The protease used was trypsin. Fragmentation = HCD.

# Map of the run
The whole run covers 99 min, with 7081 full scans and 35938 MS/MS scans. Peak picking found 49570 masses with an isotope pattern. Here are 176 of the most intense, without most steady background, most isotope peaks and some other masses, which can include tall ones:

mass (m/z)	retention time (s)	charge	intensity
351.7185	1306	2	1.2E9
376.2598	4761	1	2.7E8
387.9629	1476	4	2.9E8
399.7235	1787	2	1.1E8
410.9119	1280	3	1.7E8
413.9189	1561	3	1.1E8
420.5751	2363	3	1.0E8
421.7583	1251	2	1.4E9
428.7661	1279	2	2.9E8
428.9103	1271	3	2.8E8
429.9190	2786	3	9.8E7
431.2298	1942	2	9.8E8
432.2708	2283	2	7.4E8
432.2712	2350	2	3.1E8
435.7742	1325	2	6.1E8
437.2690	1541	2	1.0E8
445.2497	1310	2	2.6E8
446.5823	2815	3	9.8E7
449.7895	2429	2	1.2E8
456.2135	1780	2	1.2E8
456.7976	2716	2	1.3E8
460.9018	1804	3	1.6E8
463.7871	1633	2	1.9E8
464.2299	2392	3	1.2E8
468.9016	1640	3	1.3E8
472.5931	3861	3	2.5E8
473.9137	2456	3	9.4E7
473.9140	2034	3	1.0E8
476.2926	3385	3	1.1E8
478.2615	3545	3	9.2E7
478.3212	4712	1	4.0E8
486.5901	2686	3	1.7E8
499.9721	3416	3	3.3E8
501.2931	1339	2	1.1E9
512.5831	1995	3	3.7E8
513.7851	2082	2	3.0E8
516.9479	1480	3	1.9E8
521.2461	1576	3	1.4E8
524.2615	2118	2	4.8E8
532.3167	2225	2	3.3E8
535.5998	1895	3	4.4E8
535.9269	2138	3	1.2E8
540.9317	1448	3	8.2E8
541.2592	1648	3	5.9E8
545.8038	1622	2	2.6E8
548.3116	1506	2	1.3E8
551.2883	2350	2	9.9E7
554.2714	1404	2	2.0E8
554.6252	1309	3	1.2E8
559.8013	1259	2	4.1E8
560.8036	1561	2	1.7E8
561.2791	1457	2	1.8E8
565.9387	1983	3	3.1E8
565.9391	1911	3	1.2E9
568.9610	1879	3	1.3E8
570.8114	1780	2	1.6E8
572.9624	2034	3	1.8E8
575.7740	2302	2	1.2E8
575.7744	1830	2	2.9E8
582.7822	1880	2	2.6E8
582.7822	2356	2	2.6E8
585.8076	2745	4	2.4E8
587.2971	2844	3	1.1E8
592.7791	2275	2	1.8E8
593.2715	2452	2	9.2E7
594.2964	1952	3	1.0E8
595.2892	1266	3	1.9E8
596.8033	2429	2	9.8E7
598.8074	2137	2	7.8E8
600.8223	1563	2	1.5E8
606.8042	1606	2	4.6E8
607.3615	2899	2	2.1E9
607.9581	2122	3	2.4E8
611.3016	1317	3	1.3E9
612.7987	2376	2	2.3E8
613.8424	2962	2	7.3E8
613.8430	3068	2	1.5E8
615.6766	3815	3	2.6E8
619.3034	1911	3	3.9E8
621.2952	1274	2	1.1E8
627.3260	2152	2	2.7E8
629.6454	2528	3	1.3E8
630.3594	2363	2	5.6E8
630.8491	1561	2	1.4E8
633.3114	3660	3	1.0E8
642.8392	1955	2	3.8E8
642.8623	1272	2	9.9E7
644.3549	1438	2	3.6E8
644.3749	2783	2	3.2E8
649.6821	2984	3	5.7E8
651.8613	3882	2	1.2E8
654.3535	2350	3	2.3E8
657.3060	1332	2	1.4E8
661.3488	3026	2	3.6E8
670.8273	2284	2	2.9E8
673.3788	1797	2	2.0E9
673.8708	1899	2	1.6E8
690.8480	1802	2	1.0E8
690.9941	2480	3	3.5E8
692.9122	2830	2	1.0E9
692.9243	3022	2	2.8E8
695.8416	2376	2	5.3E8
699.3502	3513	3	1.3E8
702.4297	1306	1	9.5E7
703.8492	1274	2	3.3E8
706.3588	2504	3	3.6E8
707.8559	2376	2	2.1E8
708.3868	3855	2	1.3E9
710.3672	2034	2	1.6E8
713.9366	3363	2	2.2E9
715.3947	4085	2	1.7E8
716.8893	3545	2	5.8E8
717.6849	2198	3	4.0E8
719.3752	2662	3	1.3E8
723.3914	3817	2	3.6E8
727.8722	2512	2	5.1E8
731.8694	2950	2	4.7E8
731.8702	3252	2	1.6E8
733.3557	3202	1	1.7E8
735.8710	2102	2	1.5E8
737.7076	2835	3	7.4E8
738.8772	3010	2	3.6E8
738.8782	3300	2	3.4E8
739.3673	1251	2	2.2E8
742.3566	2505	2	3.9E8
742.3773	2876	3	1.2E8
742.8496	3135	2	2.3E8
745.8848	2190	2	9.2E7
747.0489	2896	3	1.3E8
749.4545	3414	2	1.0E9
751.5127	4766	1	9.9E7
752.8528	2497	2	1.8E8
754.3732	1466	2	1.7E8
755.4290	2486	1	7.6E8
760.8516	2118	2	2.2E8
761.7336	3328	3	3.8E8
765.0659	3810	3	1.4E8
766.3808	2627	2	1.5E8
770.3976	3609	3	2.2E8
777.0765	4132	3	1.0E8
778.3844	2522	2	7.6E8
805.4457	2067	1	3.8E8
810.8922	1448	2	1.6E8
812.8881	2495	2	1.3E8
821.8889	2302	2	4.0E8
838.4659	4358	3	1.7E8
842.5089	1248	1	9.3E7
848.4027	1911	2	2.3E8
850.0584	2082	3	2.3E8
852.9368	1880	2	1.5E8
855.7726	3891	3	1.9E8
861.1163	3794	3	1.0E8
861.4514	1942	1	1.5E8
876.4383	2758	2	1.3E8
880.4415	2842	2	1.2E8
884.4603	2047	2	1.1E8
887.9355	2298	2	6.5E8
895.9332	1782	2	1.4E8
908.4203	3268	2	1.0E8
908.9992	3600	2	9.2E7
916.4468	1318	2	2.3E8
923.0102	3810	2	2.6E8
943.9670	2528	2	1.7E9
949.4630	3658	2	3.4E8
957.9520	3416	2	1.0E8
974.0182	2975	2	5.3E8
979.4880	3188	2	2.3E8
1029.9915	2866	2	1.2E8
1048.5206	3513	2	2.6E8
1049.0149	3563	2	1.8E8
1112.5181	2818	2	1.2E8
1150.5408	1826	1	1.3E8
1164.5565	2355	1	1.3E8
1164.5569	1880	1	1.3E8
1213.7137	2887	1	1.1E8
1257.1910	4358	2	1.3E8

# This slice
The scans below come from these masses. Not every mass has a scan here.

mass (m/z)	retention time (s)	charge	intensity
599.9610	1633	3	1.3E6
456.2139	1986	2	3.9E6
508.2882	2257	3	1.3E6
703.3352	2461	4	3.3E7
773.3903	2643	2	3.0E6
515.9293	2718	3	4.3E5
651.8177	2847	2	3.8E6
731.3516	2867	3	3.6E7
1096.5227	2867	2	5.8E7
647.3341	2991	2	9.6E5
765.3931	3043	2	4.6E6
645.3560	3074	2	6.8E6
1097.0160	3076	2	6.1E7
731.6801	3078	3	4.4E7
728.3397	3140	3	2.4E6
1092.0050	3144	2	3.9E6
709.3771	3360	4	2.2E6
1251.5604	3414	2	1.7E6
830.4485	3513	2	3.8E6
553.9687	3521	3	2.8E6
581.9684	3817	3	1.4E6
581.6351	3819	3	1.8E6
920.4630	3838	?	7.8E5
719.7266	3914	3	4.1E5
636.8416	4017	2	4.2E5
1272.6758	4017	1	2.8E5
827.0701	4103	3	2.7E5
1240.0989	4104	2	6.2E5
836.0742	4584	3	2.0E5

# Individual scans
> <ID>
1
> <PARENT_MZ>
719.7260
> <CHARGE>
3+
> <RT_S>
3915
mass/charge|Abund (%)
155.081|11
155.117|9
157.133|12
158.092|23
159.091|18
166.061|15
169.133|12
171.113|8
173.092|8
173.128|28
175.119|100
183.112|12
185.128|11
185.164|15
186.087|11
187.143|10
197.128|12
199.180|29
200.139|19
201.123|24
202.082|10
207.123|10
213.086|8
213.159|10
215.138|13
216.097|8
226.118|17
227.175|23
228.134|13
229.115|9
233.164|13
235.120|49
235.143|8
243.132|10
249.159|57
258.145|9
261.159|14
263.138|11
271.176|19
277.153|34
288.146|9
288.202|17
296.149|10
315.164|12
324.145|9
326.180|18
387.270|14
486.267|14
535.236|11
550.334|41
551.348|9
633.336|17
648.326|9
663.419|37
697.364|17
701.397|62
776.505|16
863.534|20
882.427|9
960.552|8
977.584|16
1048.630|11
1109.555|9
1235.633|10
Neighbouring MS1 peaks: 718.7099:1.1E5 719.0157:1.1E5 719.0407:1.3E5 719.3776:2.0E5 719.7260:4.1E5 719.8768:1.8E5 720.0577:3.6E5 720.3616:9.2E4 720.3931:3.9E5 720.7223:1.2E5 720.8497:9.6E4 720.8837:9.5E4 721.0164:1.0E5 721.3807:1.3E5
Peptide candidates:
* IYAPHWNINANSLLYVIR, probability 99%
Fragment assignments:
- 158.092: y1-NH3
- 159.091: Imm-W
- 175.119: y1
- 249.159: a2
- 271.176: y2-NH3
- 277.153: b2
- 288.202: y2
- 315.164: int(NSL)
- 387.270: y3
- 550.334: y4
- 648.326: int(PHWNI)
- 663.419: y5
- 776.505: y6
- 863.534: y7
- 882.427: b7
- 960.552: y8-NH3
- 977.584: y8
- 1048.630: y9
- 1109.555: b9

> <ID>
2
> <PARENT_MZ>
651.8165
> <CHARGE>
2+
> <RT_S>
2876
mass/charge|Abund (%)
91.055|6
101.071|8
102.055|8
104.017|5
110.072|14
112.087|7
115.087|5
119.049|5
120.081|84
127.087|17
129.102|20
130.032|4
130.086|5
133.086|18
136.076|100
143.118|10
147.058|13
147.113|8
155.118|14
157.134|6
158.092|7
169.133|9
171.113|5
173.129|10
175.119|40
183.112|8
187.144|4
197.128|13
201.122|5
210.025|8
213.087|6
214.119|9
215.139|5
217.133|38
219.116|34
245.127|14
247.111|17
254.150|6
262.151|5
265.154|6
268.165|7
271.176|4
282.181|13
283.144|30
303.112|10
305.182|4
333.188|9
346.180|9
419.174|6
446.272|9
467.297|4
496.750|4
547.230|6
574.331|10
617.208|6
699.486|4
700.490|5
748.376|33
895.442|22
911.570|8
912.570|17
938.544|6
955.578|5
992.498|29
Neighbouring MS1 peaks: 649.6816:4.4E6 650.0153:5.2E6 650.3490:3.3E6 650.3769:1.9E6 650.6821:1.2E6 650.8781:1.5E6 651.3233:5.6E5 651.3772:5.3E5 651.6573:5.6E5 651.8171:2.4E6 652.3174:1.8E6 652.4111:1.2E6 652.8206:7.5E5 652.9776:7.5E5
Peptide candidates:
* YFPFC[Propionamide]QIASR, probability 90%
Fragment assignments:
- 101.071: Imm-Q
- 112.087: Imm-R-NH3
- 120.081: Imm-F
- 136.076: Imm-Y
- 158.092: y1-NH3
- 175.119: y1
- 245.127: y2-NH3
- 262.151: y2
- 283.144: a2
- 303.112: int(C[Propionamide]Q)
- 333.188: y3
- 419.174: int(PFC[Propionamide])
- 446.272: y4
- 496.750: y8++
- 547.230: int(PFC[Propionamide]Q)
- 574.331: y5
- 748.376: y6
- 895.442: y7
- 992.498: y8

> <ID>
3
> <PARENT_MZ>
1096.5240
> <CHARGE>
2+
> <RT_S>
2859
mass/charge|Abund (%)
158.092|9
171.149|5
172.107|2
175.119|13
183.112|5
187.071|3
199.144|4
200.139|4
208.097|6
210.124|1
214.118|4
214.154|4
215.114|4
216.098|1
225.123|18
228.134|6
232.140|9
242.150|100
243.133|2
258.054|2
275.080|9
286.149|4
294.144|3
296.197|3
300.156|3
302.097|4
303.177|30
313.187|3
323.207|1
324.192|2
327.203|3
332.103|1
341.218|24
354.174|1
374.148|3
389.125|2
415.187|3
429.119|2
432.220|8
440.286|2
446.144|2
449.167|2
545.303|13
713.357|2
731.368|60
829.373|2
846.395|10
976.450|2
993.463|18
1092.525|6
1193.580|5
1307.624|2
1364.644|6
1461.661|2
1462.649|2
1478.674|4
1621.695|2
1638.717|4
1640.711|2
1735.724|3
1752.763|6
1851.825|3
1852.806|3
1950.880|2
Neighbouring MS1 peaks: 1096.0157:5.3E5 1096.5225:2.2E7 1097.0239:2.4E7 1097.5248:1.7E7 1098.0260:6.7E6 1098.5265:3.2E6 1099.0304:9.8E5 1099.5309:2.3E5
Peptide candidates:
* LQVVNC[Carbamidomethyl]NGNTVFDGELEAGR, probability 99%
Fragment assignments:
- 158.092: y1-NH3
- 171.149: int(VV-CO)
- 175.119: y1
- 187.071: int(GE)
- 199.144: int(VV)
- 200.139: int(QV-CO)
- 214.118: int(VN)
- 214.154: a2
- 215.114: y2-NH3
- 216.098: int(NT)
- 225.123: b2-NH3
- 228.134: int(QV)
- 232.140: y2
- 242.150: b2
- 243.133: int(EL)
- 275.080: int(NC[Carbamidomethyl])
- 286.149: y3-NH3
- 300.156: int(GEL)
- 302.097: int(DGE)
- 303.177: y3
- 313.187: int(VVN)
- 323.207: b3-H2O
- 324.192: b3-NH3
- 327.203: int(QVV)
- 332.103: int(C[Carbamidomethyl]NG)
- 341.218: b3
- 374.148: int(VNC[Carbamidomethyl])
- 389.125: int(NC[Carbamidomethyl]N)
- 432.220: y4
- 440.286: b4
- 446.144: int(NC[Carbamidomethyl]NG)
- 449.167: int(FDGE)
- 545.303: y5
- 713.357: y7-H2O
- 731.368: y7
- 829.373: y8-NH3
- 846.395: y8
- 993.463: y9
- 1092.525: y10
- 1193.580: y11
- 1307.624: y12
- 1364.644: y13
- 1478.674: y14
- 1621.695: y15-NH3
- 1638.717: y15
- 1735.724: y16-NH3
- 1752.763: y16
- 1851.825: y17
- 1950.880: y18

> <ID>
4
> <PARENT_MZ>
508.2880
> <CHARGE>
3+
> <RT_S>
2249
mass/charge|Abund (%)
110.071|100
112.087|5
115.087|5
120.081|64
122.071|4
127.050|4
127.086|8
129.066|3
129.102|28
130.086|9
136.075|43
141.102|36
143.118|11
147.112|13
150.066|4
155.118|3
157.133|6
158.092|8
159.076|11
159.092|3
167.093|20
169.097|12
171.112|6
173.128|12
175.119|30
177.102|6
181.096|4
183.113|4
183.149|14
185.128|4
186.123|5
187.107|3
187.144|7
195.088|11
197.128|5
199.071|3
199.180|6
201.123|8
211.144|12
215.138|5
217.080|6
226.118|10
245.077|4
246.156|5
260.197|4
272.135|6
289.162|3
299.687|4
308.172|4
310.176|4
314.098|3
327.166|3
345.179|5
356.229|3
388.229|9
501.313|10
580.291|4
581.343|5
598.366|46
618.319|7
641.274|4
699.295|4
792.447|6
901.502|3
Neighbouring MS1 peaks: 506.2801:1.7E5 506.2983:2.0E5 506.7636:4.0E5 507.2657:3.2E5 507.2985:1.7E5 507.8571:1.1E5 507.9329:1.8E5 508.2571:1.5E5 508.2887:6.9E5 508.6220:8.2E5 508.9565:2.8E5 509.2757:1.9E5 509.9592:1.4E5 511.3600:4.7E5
Peptide candidates:
* K[Carbamidomethyl]GLFDLGHPLVNR, probability 55%
* [Carbamidomethyl]-KGLFDLGHPLVNR, probability 15%
* something else, probability 30%
The doubt is over which residue is modified.
Fragment assignments under the best match:
- 110.071: Imm-H
- 112.087: Imm-R-NH3
- 120.081: Imm-F
- 143.118: int(GL-CO)
- 158.092: y1-NH3
- 167.093: int(GH-CO)
- 171.112: int(GL)
- 175.119: y1
- 183.149: int(PL-CO)
- 195.088: int(GH)
- 211.144: int(PL)
- 226.118: b2-NH3
- 272.135: y2-NH3
- 289.162: y2
- 299.687: y5++
- 308.172: int(LGH)
- 356.229: b3
- 388.229: y3
- 501.313: y4
- 581.343: y5-NH3
- 598.366: y5
- 618.319: b5
- 792.447: y7

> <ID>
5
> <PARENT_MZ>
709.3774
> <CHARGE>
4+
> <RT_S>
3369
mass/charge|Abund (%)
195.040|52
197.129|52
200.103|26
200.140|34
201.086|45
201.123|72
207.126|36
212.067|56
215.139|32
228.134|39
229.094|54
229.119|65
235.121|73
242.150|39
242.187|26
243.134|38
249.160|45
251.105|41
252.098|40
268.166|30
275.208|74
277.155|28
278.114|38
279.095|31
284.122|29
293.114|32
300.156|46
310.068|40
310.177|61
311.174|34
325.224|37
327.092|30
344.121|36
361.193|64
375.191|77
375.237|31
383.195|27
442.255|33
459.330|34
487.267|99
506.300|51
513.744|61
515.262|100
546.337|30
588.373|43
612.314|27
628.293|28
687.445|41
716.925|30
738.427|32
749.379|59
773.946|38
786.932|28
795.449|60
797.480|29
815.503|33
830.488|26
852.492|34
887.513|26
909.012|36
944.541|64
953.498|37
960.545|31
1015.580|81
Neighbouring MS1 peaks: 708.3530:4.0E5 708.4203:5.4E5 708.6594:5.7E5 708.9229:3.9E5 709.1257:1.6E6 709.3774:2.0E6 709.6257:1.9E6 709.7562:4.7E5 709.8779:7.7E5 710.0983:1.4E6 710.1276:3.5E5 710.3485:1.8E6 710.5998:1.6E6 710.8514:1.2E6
Peptide candidates: no peptide assigned

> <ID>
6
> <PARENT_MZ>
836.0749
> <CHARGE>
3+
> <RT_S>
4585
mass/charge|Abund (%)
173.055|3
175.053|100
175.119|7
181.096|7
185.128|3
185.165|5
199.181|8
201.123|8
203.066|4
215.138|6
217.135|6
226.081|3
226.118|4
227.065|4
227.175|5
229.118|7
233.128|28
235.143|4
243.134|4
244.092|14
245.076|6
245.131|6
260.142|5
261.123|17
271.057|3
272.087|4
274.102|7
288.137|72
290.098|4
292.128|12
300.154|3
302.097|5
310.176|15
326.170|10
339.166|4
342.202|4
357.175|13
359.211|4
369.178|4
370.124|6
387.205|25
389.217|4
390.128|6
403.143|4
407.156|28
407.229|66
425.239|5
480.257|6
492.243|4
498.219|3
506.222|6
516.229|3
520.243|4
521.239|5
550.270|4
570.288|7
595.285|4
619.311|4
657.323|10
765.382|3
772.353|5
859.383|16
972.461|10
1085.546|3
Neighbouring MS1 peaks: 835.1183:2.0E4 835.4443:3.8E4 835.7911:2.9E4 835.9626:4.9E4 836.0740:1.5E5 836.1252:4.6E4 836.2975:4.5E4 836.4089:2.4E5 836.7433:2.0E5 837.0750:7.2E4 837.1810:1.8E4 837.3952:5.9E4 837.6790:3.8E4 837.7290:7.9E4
Peptide candidates:
* [Carbamyl]-MLVYQDLLTGDELLSDSYPYK, probability 90%
Fragment assignments:
- 173.055: int(GD)
- 175.053: b1
- 199.181: int(LL-CO)
- 201.123: int(LS)
- 203.066: int(SD)
- 215.138: int(LT)
- 227.065: int(DE-H2O)
- 227.175: int(LL)
- 229.118: int(DL)
- 233.128: int(YP-CO)
- 243.134: int(EL)
- 244.092: int(QD)
- 245.076: int(DE)
- 260.142: a2
- 261.123: int(YP)
- 272.087: int(SDS-H2O)
- 274.102: int(TGD)
- 288.137: b2
- 290.098: int(SDS)
- 292.128: int(YQ)
- 302.097: int(GDE)
- 310.176: y2
- 342.202: int(DLL)
- 357.175: int(QDL)
- 359.211: a3
- 387.205: b3
- 389.217: y3-H2O
- 403.143: int(TGDE)
- 407.156: int(YQD)
- 407.229: y3
- 506.222: int(VYQD)
- 520.243: int(YQDL)
- 550.270: b4
- 570.288: y4
- 657.323: y5
- 772.353: y6
- 859.383: y7
- 972.461: y8
- 1085.546: y9

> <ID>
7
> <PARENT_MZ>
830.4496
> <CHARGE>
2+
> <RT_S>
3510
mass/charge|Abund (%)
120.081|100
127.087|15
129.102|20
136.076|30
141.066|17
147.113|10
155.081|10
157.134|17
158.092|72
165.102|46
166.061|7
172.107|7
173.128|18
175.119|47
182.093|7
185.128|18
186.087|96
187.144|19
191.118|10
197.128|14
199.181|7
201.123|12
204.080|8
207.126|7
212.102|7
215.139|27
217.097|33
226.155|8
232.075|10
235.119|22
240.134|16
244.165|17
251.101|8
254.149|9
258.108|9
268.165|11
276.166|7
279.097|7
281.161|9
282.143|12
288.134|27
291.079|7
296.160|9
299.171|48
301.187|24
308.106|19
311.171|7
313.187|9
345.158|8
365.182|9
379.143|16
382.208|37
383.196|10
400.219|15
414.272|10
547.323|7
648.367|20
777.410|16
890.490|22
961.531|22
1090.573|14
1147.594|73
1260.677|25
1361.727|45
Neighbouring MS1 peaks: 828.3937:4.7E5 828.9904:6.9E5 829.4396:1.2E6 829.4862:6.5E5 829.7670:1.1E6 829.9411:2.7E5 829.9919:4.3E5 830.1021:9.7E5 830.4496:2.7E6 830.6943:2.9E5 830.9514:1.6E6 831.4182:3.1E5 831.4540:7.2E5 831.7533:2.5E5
Peptide candidates:
* NAITIGEALETSALTR, probability 99%
Fragment assignments:
- 157.134: int(AI-CO)
- 158.092: a2
- 175.119: y1
- 185.128: int(AI)
- 186.087: b2
- 187.144: int(IT-CO)
- 197.128: int(IT-H2O)
- 215.139: int(IT)
- 258.108: int(GEA)
- 276.166: y2
- 281.161: b3-H2O
- 282.143: b3-NH3
- 299.171: b3
- 382.208: b4-H2O
- 383.196: b4-NH3
- 400.219: b4
- 547.323: y5
- 648.367: y6
- 777.410: y7
- 890.490: y8
- 961.531: y9
- 1090.573: y10
- 1147.594: y11
- 1260.677: y12
- 1361.727: y13

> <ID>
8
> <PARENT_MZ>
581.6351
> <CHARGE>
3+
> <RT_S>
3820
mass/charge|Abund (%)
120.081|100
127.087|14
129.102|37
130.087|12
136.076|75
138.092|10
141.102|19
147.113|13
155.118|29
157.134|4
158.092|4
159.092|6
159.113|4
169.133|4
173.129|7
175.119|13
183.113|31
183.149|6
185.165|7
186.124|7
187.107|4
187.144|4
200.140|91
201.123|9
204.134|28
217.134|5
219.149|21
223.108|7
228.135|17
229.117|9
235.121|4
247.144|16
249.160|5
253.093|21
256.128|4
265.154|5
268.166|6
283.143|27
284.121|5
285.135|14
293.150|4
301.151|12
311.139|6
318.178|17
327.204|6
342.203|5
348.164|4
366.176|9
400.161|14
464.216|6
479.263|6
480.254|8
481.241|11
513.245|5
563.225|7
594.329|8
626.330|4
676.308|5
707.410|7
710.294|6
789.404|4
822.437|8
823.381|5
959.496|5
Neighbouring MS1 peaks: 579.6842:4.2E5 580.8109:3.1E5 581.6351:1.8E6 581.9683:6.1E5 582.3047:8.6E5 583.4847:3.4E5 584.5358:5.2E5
Peptide candidates:
* NLVFYFHDILYNGK, probability 99%
Fragment assignments:
- 120.081: Imm-F
- 129.102: y1-H2O
- 130.087: y1-NH3
- 136.076: Imm-Y
- 147.113: y1
- 186.124: y2-H2O
- 187.107: y2-NH3
- 200.140: a2
- 201.123: int(DI-CO)
- 204.134: y2
- 219.149: int(VF-CO)
- 228.135: b2
- 229.117: int(DI)
- 247.144: int(VF)
- 253.093: int(HD)
- 283.143: int(FY-CO)
- 285.135: int(FH)
- 301.151: y3-NH3
- 311.139: int(FY)
- 318.178: y3
- 327.204: b3
- 342.203: int(DIL)
- 366.176: int(HDI)
- 400.161: int(FHD)
- 464.216: y4-NH3
- 479.263: int(HDIL)
- 480.254: y8++
- 481.241: y4
- 513.245: int(FHDI)
- 563.225: int(YFHD)
- 594.329: y5
- 707.410: y6
- 822.437: y7
- 959.496: y8

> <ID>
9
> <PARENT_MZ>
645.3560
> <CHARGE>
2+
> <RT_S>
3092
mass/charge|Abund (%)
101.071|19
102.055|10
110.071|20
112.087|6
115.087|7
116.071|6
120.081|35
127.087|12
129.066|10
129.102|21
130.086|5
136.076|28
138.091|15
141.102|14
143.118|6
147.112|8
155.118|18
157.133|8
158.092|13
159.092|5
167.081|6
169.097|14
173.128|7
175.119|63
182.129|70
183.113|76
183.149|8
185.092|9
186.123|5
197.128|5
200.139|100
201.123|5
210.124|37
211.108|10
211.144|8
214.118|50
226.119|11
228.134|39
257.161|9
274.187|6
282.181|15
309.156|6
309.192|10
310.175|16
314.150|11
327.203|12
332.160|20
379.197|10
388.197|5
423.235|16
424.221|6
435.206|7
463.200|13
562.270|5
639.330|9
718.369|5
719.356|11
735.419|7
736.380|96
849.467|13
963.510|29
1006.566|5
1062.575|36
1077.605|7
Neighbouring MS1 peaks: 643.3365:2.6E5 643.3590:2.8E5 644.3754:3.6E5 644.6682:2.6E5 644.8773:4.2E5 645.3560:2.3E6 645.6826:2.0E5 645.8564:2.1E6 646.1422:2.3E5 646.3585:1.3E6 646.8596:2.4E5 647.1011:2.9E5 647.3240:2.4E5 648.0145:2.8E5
Peptide candidates:
* QVVNIPSFMVR, probability 99%
Fragment assignments:
- 101.071: a1
- 112.087: Imm-R-NH3
- 120.081: Imm-F
- 158.092: y1-NH3
- 167.081: int(PS-H2O)
- 175.119: y1
- 183.149: int(IP-CO)
- 185.092: int(PS)
- 186.123: int(VN-CO)
- 200.139: a2
- 210.124: b2-H2O
- 211.108: b2-NH3
- 211.144: int(IP)
- 214.118: int(VN)
- 228.134: b2
- 257.161: y2-NH3
- 274.187: y2
- 309.192: b3-H2O
- 310.175: b3-NH3
- 314.150: int(PSF-H2O)
- 327.203: b3
- 332.160: int(PSF)
- 388.197: y3-NH3
- 423.235: b4-H2O
- 424.221: b4-NH3
- 463.200: int(PSFM)
- 562.270: int(PSFMV)
- 639.330: y5
- 718.369: y6-H2O
- 719.356: y6-NH3
- 736.380: y6
- 849.467: y7
- 963.510: y8
- 1062.575: y9

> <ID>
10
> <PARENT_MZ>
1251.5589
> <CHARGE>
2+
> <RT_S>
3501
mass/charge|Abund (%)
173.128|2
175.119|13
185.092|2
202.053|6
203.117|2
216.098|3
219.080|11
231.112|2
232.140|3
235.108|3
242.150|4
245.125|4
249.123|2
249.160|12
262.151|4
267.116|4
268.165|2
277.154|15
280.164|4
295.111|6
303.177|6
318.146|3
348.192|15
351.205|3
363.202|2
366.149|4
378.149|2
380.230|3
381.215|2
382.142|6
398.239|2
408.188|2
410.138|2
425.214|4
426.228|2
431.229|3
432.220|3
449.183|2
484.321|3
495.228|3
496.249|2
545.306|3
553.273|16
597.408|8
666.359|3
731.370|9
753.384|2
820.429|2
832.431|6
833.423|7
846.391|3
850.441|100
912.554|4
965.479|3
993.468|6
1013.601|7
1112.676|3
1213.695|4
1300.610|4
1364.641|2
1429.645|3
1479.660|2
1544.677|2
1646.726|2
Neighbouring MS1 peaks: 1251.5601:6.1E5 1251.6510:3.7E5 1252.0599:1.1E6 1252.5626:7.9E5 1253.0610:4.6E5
Peptide candidates:
* IYAM[Oxidation]FTNTDESTFDPSIGAYSR, probability 99%
Fragment assignments:
- 175.119: y1
- 185.092: int(PS)
- 216.098: int(TN)
- 219.080: int(AM[Oxidation])
- 231.112: int(FT-H2O)
- 235.108: int(YA)
- 242.150: int(IGA)
- 245.125: y2-NH3
- 249.123: int(FT)
- 249.160: a2
- 262.151: y2
- 267.116: int(M[Oxidation]F-CO)
- 277.154: b2
- 295.111: int(M[Oxidation]F)
- 348.192: b3
- 366.149: int(AM[Oxidation]F)
- 382.142: int(YAM[Oxidation])
- 408.188: y3-NH3
- 425.214: y3
- 431.229: b4-CH4SO
- 495.228: b4
- 496.249: y4
- 553.273: y5
- 666.359: y6
- 753.384: y7
- 832.431: y8-H2O
- 833.423: y8-NH3
- 850.441: y8
- 965.479: y9
- 1300.610: y12
- 1429.645: y13
- 1544.677: y14

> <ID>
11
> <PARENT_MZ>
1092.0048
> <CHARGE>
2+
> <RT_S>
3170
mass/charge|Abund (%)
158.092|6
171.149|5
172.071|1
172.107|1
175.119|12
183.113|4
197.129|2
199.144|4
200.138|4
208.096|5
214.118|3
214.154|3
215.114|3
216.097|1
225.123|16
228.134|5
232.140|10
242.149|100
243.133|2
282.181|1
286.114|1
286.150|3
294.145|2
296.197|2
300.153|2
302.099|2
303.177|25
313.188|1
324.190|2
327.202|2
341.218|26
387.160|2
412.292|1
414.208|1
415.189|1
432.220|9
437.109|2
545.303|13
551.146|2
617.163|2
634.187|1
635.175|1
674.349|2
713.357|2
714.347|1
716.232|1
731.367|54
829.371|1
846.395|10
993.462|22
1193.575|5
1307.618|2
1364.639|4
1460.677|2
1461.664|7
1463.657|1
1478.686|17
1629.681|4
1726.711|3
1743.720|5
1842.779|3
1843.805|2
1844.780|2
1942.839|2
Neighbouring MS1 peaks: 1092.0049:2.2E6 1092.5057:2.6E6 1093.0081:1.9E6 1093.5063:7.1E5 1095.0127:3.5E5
Compared with scan 3, this peptide measures about 9.04 Da lighter. The peaks in common include that scan's y5, y7, y8, y9, y11, y12, y13 and y14. Shifted by that mass: that scan's y15 to 1629.681, y16 to 1743.720, y17 to 1842.779.
Peptide candidates:
* LQVVNC[Trioxidation]NGNTVFDGELEAGR, probability 90%
Fragment assignments:
- 158.092: y1-NH3
- 171.149: int(VV-CO)
- 172.071: int(NG)
- 175.119: y1
- 199.144: int(VV)
- 200.138: int(QV-CO)
- 214.118: int(VN)
- 214.154: a2
- 215.114: y2-NH3
- 216.097: int(NT)
- 225.123: b2-NH3
- 228.134: int(QV)
- 232.140: y2
- 242.149: b2
- 243.133: int(EL)
- 286.114: int(NGN)
- 286.150: y3-NH3
- 300.153: int(GEL)
- 302.099: int(DGE)
- 303.177: y3
- 313.188: int(VVN)
- 324.190: b3-NH3
- 327.202: int(QVV)
- 341.218: b3
- 387.160: int(NGNT)
- 414.208: y4-H2O
- 415.189: y4-NH3
- 432.220: y4
- 437.109: int(NC[Trioxidation]NG)
- 545.303: y5
- 674.349: y6
- 713.357: y7-H2O
- 714.347: y7-NH3
- 731.367: y7
- 829.371: y8-NH3
- 846.395: y8
- 993.462: y9
- 1193.575: y11
- 1307.618: y12
- 1364.639: y13
- 1460.677: y14-H2O
- 1461.664: y14-NH3
- 1478.686: y14
- 1629.681: y15
- 1743.720: y16
- 1842.779: y17

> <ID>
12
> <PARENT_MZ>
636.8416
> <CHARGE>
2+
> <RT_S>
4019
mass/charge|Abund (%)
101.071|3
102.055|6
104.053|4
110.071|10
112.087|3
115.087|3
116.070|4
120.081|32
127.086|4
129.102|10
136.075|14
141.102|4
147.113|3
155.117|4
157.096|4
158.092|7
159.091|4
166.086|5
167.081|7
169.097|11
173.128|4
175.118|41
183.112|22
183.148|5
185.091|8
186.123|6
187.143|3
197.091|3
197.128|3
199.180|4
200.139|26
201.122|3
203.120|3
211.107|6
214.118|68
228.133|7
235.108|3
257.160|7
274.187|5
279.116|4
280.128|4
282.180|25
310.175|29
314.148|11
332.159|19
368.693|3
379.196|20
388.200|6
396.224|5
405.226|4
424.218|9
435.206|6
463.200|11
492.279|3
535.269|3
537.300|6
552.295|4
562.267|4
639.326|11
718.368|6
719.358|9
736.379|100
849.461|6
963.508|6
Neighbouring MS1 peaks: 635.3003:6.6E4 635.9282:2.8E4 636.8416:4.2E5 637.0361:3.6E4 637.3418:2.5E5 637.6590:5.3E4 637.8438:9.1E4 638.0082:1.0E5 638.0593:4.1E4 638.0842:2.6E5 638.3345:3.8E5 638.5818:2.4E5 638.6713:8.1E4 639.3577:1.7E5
Against scan 9, this peptide measures about 17.03 Da lighter. Recurring here: that scan's y1, y2, y5, y6, y7 and y8. Moved by the same mass: scan 9's b2 to 211.107, b3 to 310.175.
Peptide candidates:
* [Gln->pyro-Glu]-QVVNIPSFMVR, probability 99%
Fragment assignments:
- 101.071: Imm-Q
- 104.053: Imm-M
- 112.087: Imm-R-NH3
- 120.081: Imm-F
- 157.096: int(PS-CO)
- 158.092: y1-NH3
- 167.081: int(PS-H2O)
- 175.118: y1
- 183.112: a2
- 185.091: int(PS)
- 186.123: int(VN-CO)
- 200.139: int(NI-CO)
- 211.107: b2
- 214.118: int(VN)
- 228.133: int(NI)
- 235.108: int(SF)
- 257.160: y2-NH3
- 274.187: y2
- 279.116: int(FM)
- 282.180: a3
- 310.175: b3
- 314.148: int(PSF-H2O)
- 332.159: int(PSF)
- 368.693: y6++
- 388.200: y3-NH3
- 396.224: a4
- 405.226: y3
- 424.218: b4
- 463.200: int(PSFM)
- 535.269: y4-NH3
- 537.300: b5
- 552.295: y4
- 562.267: int(PSFMV)
- 639.326: y5
- 718.368: y6-H2O
- 719.358: y6-NH3
- 736.379: y6
- 849.461: y7
- 963.508: y8

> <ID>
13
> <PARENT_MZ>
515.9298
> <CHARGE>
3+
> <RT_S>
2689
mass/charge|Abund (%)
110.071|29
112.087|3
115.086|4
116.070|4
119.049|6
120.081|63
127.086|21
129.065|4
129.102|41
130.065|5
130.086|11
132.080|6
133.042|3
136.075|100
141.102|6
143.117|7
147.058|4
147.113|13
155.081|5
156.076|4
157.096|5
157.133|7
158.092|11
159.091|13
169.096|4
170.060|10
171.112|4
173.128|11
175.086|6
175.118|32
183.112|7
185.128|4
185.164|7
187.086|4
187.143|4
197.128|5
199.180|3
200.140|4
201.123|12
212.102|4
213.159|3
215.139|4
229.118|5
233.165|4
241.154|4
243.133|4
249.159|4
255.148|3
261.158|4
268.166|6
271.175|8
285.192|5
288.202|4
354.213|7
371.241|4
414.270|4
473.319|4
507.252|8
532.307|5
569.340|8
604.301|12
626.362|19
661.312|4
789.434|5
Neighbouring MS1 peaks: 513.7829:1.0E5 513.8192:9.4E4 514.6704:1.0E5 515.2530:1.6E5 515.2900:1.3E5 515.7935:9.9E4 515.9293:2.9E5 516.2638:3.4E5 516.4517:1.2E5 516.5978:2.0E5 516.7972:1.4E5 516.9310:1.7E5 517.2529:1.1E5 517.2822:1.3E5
Peptide candidates: unknown

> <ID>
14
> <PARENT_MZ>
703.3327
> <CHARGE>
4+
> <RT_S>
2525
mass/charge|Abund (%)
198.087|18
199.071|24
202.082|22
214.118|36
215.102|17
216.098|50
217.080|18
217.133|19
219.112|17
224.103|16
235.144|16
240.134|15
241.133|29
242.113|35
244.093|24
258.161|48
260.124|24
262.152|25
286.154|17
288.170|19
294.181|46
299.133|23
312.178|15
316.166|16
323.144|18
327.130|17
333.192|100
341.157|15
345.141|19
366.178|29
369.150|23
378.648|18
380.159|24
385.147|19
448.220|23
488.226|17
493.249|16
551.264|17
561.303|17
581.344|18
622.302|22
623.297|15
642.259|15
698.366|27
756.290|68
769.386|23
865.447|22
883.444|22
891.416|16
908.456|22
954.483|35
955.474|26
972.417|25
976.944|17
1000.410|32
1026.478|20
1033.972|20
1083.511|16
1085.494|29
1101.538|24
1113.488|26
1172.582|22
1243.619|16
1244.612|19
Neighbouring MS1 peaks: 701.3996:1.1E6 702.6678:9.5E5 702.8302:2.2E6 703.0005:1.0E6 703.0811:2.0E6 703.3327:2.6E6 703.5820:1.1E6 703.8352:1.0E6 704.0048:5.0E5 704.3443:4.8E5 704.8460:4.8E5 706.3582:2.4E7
Peptide candidates: unknown

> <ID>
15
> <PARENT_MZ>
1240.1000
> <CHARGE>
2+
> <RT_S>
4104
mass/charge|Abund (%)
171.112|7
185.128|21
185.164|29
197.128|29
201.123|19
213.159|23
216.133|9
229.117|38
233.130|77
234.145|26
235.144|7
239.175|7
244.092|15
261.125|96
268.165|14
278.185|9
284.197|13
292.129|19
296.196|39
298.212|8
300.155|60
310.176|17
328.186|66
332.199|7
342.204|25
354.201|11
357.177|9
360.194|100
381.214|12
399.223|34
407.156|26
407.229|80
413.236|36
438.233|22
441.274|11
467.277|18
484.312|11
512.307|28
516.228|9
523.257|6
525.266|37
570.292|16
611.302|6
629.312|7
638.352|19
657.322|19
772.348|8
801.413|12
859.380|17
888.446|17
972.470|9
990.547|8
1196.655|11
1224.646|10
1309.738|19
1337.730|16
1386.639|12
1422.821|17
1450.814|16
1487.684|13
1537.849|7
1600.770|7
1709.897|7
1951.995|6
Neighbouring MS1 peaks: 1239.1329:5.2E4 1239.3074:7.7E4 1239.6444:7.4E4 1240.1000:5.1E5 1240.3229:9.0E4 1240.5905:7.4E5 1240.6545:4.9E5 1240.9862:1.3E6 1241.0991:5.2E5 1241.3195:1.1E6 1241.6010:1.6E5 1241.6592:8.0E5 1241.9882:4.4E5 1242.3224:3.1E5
Against scan 6, the neutral mass is about 27.02 Da lighter. The peaks in common include scan 6's y2, y3, y4, y5, y6, y7 and y8. Moved by the same mass: scan 6's b2 to 261.125, b3 to 360.194, b4 to 523.257.
Peptide candidates:
* M[Oxidation]LVYQDLLTGDELLSDSYPYK, probability 99%
Fragment assignments:
- 197.128: b2-CH4SO
- 233.130: a2
- 261.125: b2
- 296.196: b3-CH4SO
- 310.176: y2
- 332.199: a3
- 342.204: int(DLL)
- 357.177: int(QDL)
- 360.194: b3
- 407.156: int(YQD)
- 407.229: y3
- 523.257: b4
- 570.292: y4
- 657.322: y5
- 772.348: y6
- 859.380: y7
- 972.470: y8
- 1386.639: y12
- 1487.684: y13
- 1600.770: y14
Likely also present: VLDLAIPVNRPGQLQSFLLSGNQNQQSYLSGFSK/3 at m/z 1240.32, with b2 213.159, y2 234.145, b3 328.186, y3 381.214, y4 438.233, b5 512.307, y5 525.266, y6 638.352, y7 801.413, y8 888.446

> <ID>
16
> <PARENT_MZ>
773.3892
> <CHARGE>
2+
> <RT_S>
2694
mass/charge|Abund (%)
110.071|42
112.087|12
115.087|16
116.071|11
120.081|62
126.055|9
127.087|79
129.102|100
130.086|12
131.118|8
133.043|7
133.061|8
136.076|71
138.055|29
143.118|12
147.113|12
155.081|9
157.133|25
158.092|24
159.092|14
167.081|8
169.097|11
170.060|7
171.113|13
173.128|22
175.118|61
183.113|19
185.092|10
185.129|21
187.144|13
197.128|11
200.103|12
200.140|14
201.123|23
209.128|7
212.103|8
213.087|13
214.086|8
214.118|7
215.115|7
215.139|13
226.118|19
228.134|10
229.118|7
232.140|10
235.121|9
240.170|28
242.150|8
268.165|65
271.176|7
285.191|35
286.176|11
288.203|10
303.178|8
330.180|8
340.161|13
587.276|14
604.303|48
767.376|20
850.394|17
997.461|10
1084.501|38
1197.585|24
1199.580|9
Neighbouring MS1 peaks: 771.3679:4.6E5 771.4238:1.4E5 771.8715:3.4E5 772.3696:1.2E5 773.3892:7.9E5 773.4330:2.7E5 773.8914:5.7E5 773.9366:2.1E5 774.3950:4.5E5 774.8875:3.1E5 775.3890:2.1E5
Peptide candidates:
* IK[Carbamyl]LSFM[Oxidation]YPSSTGR, probability 25%
* [Carbamyl]-IKLSFM[Oxidation]YPSSTGR, probability 15%
* something else, probability 60%
The doubt is over which residue is modified.
Fragment assignments under the best match:
- 112.087: Imm-R-NH3
- 120.081: Imm-F
- 136.076: Imm-Y
- 158.092: y1-NH3
- 175.118: y1
- 215.115: y2-NH3
- 232.140: y2
- 268.165: b2-NH3
- 285.191: b2
- 587.276: y6-NH3
- 604.303: y6
- 1084.501: y10-CH4SO
- 1197.585: y11-CH4SO

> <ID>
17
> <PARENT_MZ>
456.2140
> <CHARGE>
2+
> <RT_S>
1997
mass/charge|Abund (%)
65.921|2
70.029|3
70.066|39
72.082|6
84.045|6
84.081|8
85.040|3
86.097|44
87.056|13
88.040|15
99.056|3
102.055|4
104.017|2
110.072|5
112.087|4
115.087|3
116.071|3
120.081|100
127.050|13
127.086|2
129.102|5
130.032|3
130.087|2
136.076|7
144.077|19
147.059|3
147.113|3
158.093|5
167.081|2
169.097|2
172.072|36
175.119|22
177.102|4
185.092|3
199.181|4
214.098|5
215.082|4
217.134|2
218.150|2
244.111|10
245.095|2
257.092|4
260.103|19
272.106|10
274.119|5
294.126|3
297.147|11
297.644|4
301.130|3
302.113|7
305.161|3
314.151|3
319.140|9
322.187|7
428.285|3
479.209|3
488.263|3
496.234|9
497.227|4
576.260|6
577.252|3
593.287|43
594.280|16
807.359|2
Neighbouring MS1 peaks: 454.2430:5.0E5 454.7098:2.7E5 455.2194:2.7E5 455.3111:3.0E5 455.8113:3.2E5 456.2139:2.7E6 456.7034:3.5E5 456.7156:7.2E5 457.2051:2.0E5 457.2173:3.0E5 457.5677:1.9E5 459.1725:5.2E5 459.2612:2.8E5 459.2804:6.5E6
Peptide candidates:
* NGFPC[Propionamide]FR, probability 90%
Fragment assignments:
- 70.066: Imm-P
- 87.056: a1
- 112.087: Imm-R-NH3
- 120.081: Imm-F
- 144.077: a2
- 158.093: y1-NH3
- 172.072: b2
- 175.119: y1
- 244.111: int(PC[Propionamide]-CO)
- 272.106: int(PC[Propionamide])
- 297.147: y4++
- 301.130: b3-H2O
- 302.113: b3-NH3
- 305.161: y2-NH3
- 319.140: b3
- 322.187: y2
- 479.209: y3-NH3
- 496.234: y3
- 576.260: y4-NH3
- 593.287: y4

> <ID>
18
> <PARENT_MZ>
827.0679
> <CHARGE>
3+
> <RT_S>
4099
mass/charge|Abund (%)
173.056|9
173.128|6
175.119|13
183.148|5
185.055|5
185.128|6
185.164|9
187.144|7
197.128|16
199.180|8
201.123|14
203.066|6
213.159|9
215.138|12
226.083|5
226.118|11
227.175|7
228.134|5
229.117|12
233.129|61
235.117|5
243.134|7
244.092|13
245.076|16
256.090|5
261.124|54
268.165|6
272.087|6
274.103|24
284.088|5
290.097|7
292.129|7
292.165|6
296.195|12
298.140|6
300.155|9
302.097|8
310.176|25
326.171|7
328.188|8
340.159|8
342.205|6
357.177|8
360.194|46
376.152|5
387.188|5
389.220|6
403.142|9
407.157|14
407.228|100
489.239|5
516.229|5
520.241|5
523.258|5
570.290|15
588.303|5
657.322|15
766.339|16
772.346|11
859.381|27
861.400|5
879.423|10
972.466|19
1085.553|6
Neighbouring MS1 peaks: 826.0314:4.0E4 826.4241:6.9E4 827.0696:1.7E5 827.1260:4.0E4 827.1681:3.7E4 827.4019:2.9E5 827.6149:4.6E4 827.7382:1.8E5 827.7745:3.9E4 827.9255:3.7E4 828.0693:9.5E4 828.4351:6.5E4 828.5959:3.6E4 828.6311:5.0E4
The same neutral mass as scan 15, at another charge and at about the same time. Recurring here: that scan's b4, y2, y3, y4, y5, y6, y7 and y8.
Peptide candidates:
* M[Oxidation]LVYQDLLTGDELLSDSYPYK, probability 99%
Fragment assignments:
- 173.056: int(GD)
- 173.128: int(LS-CO)
- 185.055: int(SD-H2O)
- 185.164: int(LV-CO)
- 187.144: int(LT-CO)
- 197.128: b2-CH4SO
- 199.180: int(LL-CO)
- 201.123: int(LS)
- 203.066: int(SD)
- 213.159: int(LV)
- 215.138: int(LT)
- 227.175: int(LL)
- 229.117: int(DL)
- 233.129: a2
- 243.134: int(EL)
- 244.092: int(QD)
- 245.076: int(DE)
- 256.090: int(TGD-H2O)
- 261.124: b2
- 272.087: int(SDS-H2O)
- 274.103: int(TGD)
- 284.088: int(GDE-H2O)
- 290.097: int(SDS)
- 292.129: int(YQ)
- 292.165: y2-H2O
- 296.195: b3-CH4SO
- 302.097: int(GDE)
- 310.176: y2
- 357.177: int(QDL)
- 360.194: b3
- 387.188: int(LTGD)
- 389.220: y3-H2O
- 403.142: int(TGDE)
- 407.157: int(YQD)
- 407.228: y3
- 520.241: int(YQDL)
- 523.258: b4
- 570.290: y4
- 657.322: y5
- 766.339: b6
- 772.346: y6
- 859.381: y7
- 879.423: b7
- 972.466: y8
- 1085.553: y9

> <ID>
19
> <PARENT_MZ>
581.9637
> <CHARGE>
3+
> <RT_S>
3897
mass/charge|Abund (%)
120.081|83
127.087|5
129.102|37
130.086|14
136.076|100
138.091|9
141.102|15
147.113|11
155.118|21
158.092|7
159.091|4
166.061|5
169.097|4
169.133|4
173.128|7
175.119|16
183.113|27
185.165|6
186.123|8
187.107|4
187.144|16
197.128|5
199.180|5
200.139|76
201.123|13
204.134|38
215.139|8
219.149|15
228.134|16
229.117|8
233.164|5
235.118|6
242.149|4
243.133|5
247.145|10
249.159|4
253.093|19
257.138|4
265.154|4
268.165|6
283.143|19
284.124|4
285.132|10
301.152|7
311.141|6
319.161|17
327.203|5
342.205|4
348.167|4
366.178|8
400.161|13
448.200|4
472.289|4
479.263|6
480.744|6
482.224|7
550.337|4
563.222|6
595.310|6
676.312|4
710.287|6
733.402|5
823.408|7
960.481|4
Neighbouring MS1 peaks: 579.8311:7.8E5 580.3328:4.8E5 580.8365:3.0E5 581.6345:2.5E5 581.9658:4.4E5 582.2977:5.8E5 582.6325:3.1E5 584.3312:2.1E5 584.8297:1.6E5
Against scan 8, this peptide measures about 0.99 Da heavier. The peaks in common include scan 8's b2, b3, y1 and y2. Moved by the same mass: scan 8's y3 to 319.161, y4 to 482.224, y5 to 595.310, y7 to 823.408, y8 to 960.481.
Peptide candidates:
* NLVFYFHDILYN[Deamidated]GK, probability 99%
Fragment assignments:
- 120.081: Imm-F
- 129.102: y1-H2O
- 130.086: y1-NH3
- 136.076: Imm-Y
- 147.113: y1
- 186.123: y2-H2O
- 187.107: y2-NH3
- 200.139: a2
- 201.123: int(DI-CO)
- 204.134: y2
- 219.149: int(VF-CO)
- 228.134: b2
- 229.117: int(DI)
- 247.145: int(VF)
- 253.093: int(HD)
- 257.138: int(FH-CO)
- 283.143: int(FY-CO)
- 285.132: int(FH)
- 301.152: y3-H2O
- 311.141: int(FY)
- 319.161: y3
- 327.203: b3
- 342.205: int(DIL)
- 366.178: int(HDI)
- 400.161: int(FHD)
- 448.200: int(YFH)
- 479.263: int(HDIL)
- 480.744: y8++
- 482.224: y4
- 563.222: int(YFHD)
- 595.310: y5
- 823.408: y7
- 960.481: y8

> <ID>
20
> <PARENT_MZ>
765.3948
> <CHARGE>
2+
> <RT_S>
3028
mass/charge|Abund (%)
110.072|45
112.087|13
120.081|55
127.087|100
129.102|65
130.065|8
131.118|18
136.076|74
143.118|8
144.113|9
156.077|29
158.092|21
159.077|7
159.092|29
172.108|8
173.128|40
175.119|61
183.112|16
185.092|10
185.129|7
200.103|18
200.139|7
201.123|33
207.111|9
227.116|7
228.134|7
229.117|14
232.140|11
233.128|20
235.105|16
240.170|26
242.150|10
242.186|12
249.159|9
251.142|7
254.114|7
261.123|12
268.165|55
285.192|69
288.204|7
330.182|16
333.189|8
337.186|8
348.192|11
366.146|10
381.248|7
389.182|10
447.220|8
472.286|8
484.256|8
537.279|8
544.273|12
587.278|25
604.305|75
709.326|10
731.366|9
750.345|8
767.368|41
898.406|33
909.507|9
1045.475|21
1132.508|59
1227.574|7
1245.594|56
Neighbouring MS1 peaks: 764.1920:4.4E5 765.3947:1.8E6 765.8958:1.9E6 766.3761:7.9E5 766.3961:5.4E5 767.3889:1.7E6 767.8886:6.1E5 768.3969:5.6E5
Peptide candidates:
* IK[Carbamyl]LSFMYPSSTGR, probability 75%
* [Carbamyl]-IKLSFMYPSSTGR, probability 15%
The doubt is over which residue is modified.
Fragment assignments under the best match:
- 112.087: Imm-R-NH3
- 120.081: Imm-F
- 136.076: Imm-Y
- 158.092: y1-NH3
- 159.077: int(TG)
- 173.128: int(LS-CO)
- 175.119: y1
- 183.112: int(LS-H2O)
- 185.092: int(PS)
- 201.123: int(LS)
- 207.111: int(SF-CO)
- 232.140: y2
- 233.128: int(YP-CO)
- 235.105: int(SF)
- 261.123: int(YP)
- 268.165: b2-NH3
- 285.192: b2
- 330.182: int(LSF-H2O)
- 333.189: y3
- 348.192: int(LSF)
- 366.146: int(SFM)
- 381.248: b3-NH3
- 587.278: y6-NH3
- 604.305: y6
- 750.345: y7-NH3
- 767.368: y7
- 898.406: y8
- 1045.475: y9
- 1132.508: y10
- 1227.574: y11-H2O
- 1245.594: y11

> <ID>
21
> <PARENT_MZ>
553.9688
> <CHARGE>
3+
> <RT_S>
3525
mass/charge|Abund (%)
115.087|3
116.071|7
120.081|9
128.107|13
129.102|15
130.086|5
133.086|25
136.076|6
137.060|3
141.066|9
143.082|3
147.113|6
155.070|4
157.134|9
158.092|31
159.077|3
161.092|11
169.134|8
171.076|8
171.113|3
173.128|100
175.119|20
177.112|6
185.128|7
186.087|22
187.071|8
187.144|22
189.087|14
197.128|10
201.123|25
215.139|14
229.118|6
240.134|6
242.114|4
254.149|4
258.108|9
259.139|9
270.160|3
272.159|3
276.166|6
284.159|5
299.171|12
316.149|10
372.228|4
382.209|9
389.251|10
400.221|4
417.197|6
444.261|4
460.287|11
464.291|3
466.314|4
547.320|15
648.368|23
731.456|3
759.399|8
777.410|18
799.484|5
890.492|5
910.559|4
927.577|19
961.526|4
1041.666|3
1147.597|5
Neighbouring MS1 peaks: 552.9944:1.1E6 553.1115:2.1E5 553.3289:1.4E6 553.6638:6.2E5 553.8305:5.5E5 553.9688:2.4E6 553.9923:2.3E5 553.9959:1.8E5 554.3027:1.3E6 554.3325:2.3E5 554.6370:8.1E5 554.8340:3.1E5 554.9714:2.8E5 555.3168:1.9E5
The same neutral mass as scan 7, at another charge and at about the same time. Recurring here: scan 7's y1, y2, y5, y6, y7, y8, y9 and y11.
Peptide candidates:
* NAITIGEALETSALTR, probability 99%
Fragment assignments:
- 158.092: a2
- 175.119: y1
- 186.087: b2
- 254.149: int(TIG-H2O)
- 258.108: int(GEA)
- 259.139: y2-NH3
- 272.159: int(TIG)
- 276.166: y2
- 299.171: b3
- 372.228: y3-NH3
- 382.209: b4-H2O
- 389.251: y3
- 400.221: b4
- 460.287: y4
- 547.320: y5
- 648.368: y6
- 759.399: y7-H2O
- 777.410: y7
- 890.492: y8
- 961.526: y9
- 1147.597: y11

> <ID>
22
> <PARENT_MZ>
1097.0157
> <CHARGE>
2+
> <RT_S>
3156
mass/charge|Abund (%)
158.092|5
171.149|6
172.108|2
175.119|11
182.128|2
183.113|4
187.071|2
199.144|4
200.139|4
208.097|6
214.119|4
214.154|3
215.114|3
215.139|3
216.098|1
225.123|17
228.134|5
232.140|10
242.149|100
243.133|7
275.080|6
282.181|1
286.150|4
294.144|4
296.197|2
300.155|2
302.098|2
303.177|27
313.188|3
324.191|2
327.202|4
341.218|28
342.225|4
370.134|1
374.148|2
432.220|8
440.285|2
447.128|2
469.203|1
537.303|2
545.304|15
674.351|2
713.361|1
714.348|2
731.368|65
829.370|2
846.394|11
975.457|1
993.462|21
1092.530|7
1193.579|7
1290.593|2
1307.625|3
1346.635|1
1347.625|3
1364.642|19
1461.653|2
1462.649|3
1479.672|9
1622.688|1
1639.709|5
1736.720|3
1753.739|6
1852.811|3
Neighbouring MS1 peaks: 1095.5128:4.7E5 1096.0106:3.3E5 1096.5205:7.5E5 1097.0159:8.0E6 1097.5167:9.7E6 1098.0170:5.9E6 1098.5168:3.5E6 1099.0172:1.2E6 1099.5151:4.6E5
Against scan 3, the neutral mass is about 0.98 Da heavier. The peaks in common include scan 3's y5, y7, y8, y9, y10, y11, y12 and y13. Moved by the same mass: scan 3's y14 to 1479.672, y15 to 1639.709, y16 to 1753.739, y17 to 1852.811.
Peptide candidates:
* LQVVNC[Carbamidomethyl]N[Deamidated]GNTVFDGELEAGR, probability 99%
Fragment assignments:
- 158.092: y1-NH3
- 171.149: int(VV-CO)
- 175.119: y1
- 187.071: int(GE)
- 199.144: int(VV)
- 200.139: int(QV-CO)
- 214.119: int(VN)
- 214.154: a2
- 215.114: y2-NH3
- 215.139: int(EL-CO)
- 216.098: int(NT)
- 225.123: b2-NH3
- 228.134: int(QV)
- 232.140: y2
- 242.149: b2
- 243.133: int(EL)
- 275.080: int(NC[Carbamidomethyl])
- 286.150: y3-NH3
- 300.155: int(GEL)
- 302.098: int(DGE)
- 303.177: y3
- 313.188: int(VVN)
- 324.191: b3-NH3
- 327.202: int(QVV)
- 341.218: b3
- 374.148: int(VNC[Carbamidomethyl])
- 432.220: y4
- 440.285: b4
- 447.128: int(NC[Carbamidomethyl]N[Deamidated]G)
- 537.303: b5-NH3
- 545.304: y5
- 674.351: y6
- 713.361: y7-H2O
- 731.368: y7
- 829.370: y8-NH3
- 846.394: y8
- 975.457: y9-H2O
- 993.462: y9
- 1092.530: y10
- 1193.579: y11
- 1290.593: y12-NH3
- 1307.625: y12
- 1346.635: y13-H2O
- 1347.625: b12
- 1364.642: y13
- 1461.653: y14-H2O
- 1462.649: b13
- 1479.672: y14
- 1639.709: y15
- 1736.720: y16-NH3
- 1753.739: y16
- 1852.811: y17

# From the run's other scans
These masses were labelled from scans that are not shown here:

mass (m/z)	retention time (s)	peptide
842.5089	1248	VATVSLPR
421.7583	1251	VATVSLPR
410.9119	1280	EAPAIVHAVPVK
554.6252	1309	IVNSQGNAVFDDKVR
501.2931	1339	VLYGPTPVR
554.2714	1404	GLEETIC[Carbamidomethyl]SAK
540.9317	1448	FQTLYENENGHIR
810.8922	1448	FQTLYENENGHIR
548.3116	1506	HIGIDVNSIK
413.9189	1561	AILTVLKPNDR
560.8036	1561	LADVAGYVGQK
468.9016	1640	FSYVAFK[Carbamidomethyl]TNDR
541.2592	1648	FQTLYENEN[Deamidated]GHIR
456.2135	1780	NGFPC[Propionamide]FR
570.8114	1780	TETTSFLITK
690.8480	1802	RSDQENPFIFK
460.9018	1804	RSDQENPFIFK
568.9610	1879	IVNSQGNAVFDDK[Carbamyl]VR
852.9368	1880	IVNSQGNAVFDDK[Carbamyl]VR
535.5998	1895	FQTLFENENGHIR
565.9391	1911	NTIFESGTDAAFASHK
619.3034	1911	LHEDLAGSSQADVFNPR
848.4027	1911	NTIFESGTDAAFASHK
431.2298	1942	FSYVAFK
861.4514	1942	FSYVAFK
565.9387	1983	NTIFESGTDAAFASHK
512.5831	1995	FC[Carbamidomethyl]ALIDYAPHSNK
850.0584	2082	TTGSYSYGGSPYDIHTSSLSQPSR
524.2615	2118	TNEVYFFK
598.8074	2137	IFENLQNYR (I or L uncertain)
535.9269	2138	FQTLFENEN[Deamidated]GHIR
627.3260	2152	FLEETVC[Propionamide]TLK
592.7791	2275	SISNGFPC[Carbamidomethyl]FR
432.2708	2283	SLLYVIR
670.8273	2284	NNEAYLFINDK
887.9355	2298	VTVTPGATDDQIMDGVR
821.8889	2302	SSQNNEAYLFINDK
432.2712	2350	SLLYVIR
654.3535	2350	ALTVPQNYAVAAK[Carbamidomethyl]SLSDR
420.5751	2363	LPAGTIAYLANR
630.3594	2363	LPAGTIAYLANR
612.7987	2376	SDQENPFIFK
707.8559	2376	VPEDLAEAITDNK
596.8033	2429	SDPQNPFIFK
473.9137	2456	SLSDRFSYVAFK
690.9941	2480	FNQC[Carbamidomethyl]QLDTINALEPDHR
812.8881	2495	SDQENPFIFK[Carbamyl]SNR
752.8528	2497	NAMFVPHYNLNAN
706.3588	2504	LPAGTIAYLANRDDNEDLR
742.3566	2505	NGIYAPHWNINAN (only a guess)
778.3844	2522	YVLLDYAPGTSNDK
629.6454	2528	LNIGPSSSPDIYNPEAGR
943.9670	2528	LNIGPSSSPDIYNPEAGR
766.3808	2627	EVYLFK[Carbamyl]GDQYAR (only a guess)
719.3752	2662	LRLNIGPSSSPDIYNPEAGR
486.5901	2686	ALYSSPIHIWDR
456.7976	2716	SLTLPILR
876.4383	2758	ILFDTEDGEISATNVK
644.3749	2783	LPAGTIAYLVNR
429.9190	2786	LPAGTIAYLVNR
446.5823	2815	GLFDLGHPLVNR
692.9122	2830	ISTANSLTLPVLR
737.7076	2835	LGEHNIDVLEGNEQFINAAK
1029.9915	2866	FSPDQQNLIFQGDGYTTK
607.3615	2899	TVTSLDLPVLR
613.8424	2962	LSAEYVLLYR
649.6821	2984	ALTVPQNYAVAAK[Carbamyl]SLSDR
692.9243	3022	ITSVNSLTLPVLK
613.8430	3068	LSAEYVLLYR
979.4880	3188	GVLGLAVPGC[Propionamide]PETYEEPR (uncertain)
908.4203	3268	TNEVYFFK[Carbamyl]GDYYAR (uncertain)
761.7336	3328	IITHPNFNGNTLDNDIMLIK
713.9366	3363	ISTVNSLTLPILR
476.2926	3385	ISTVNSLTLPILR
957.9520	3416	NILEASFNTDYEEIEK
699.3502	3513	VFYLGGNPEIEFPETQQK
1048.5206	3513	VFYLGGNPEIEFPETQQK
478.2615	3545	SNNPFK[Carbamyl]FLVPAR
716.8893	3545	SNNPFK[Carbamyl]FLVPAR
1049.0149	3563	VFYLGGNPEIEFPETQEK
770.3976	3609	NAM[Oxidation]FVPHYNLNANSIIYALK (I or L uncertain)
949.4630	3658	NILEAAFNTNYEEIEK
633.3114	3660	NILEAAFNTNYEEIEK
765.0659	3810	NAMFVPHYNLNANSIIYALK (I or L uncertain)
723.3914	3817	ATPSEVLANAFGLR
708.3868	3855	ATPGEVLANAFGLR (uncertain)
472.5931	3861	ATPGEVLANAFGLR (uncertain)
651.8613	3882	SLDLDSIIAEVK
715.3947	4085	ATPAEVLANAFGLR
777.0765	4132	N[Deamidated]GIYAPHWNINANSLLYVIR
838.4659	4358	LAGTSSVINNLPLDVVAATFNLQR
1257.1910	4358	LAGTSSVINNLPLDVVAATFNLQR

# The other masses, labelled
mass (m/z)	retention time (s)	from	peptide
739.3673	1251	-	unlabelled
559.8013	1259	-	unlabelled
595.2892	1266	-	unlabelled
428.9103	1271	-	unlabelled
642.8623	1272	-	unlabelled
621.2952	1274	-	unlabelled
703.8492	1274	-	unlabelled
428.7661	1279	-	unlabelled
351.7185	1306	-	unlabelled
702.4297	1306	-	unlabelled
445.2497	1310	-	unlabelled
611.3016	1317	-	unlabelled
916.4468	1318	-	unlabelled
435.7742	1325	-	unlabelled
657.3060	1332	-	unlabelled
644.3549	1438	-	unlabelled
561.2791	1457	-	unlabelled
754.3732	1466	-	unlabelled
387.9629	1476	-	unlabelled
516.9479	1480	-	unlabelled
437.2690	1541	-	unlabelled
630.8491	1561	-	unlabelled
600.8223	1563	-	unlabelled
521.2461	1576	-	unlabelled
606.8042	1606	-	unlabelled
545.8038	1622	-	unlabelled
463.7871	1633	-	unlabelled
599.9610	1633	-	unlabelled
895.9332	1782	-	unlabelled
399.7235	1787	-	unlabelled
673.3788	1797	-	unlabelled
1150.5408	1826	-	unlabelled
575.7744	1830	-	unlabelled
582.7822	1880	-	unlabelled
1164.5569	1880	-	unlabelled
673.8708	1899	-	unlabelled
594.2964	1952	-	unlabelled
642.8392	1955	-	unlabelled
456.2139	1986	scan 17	NGFPC[Propionamide]FR
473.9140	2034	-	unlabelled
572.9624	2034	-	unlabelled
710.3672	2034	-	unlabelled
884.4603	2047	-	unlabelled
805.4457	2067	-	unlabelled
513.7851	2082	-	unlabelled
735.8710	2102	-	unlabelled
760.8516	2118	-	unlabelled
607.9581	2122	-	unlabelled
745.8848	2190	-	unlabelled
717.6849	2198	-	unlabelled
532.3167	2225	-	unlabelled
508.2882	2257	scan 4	K[Carbamidomethyl]GLFDLGHPLVNR (uncertain)
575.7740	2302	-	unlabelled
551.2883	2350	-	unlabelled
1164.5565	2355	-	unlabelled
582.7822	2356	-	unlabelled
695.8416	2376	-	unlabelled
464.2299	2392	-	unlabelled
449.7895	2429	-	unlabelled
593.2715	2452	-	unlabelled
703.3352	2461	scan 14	unlabelled
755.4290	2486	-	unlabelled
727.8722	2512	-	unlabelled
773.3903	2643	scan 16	IK[Carbamyl]LSFM[Oxidation]YPSSTGR (only a guess)
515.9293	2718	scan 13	unlabelled
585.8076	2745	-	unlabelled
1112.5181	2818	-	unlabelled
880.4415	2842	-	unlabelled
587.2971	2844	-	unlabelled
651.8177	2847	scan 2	YFPFC[Propionamide]QIASR
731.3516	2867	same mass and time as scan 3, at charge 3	LQVVNC[Carbamidomethyl]NGNTVFDGELEAGR
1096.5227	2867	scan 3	LQVVNC[Carbamidomethyl]NGNTVFDGELEAGR
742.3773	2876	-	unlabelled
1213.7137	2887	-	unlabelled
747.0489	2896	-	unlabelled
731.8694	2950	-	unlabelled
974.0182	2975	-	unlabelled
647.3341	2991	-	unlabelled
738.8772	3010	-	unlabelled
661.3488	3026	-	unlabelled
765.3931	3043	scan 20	IK[Carbamyl]LSFMYPSSTGR (site uncertain)
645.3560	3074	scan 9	QVVNIPSFMVR
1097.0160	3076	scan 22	LQVVNC[Carbamidomethyl]N[Deamidated]GNTVFDGELEAGR
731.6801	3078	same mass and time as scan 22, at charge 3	LQVVNC[Carbamidomethyl]N[Deamidated]GNTVFDGELEAGR
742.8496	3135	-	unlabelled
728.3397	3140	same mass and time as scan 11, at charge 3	LQVVNC[Trioxidation]NGNTVFDGELEAGR
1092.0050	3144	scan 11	LQVVNC[Trioxidation]NGNTVFDGELEAGR
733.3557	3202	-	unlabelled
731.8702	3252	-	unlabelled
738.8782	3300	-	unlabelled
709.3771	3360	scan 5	unlabelled
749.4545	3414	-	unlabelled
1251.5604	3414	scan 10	IYAM[Oxidation]FTNTDESTFDPSIGAYSR
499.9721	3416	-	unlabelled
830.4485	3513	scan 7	NAITIGEALETSALTR
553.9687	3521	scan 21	NAITIGEALETSALTR
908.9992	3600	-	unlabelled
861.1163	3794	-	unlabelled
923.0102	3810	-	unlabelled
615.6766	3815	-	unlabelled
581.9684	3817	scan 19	NLVFYFHDILYN[Deamidated]GK
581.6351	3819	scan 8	NLVFYFHDILYNGK
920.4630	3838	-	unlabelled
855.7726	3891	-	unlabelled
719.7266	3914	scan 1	IYAPHWNINANSLLYVIR
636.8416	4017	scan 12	[Gln->pyro-Glu]-QVVNIPSFMVR
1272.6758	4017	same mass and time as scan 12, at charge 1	[Gln->pyro-Glu]-QVVNIPSFMVR
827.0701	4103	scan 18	M[Oxidation]LVYQDLLTGDELLSDSYPYK
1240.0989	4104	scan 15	M[Oxidation]LVYQDLLTGDELLSDSYPYK
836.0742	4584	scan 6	[Carbamyl]-MLVYQDLLTGDELLSDSYPYK
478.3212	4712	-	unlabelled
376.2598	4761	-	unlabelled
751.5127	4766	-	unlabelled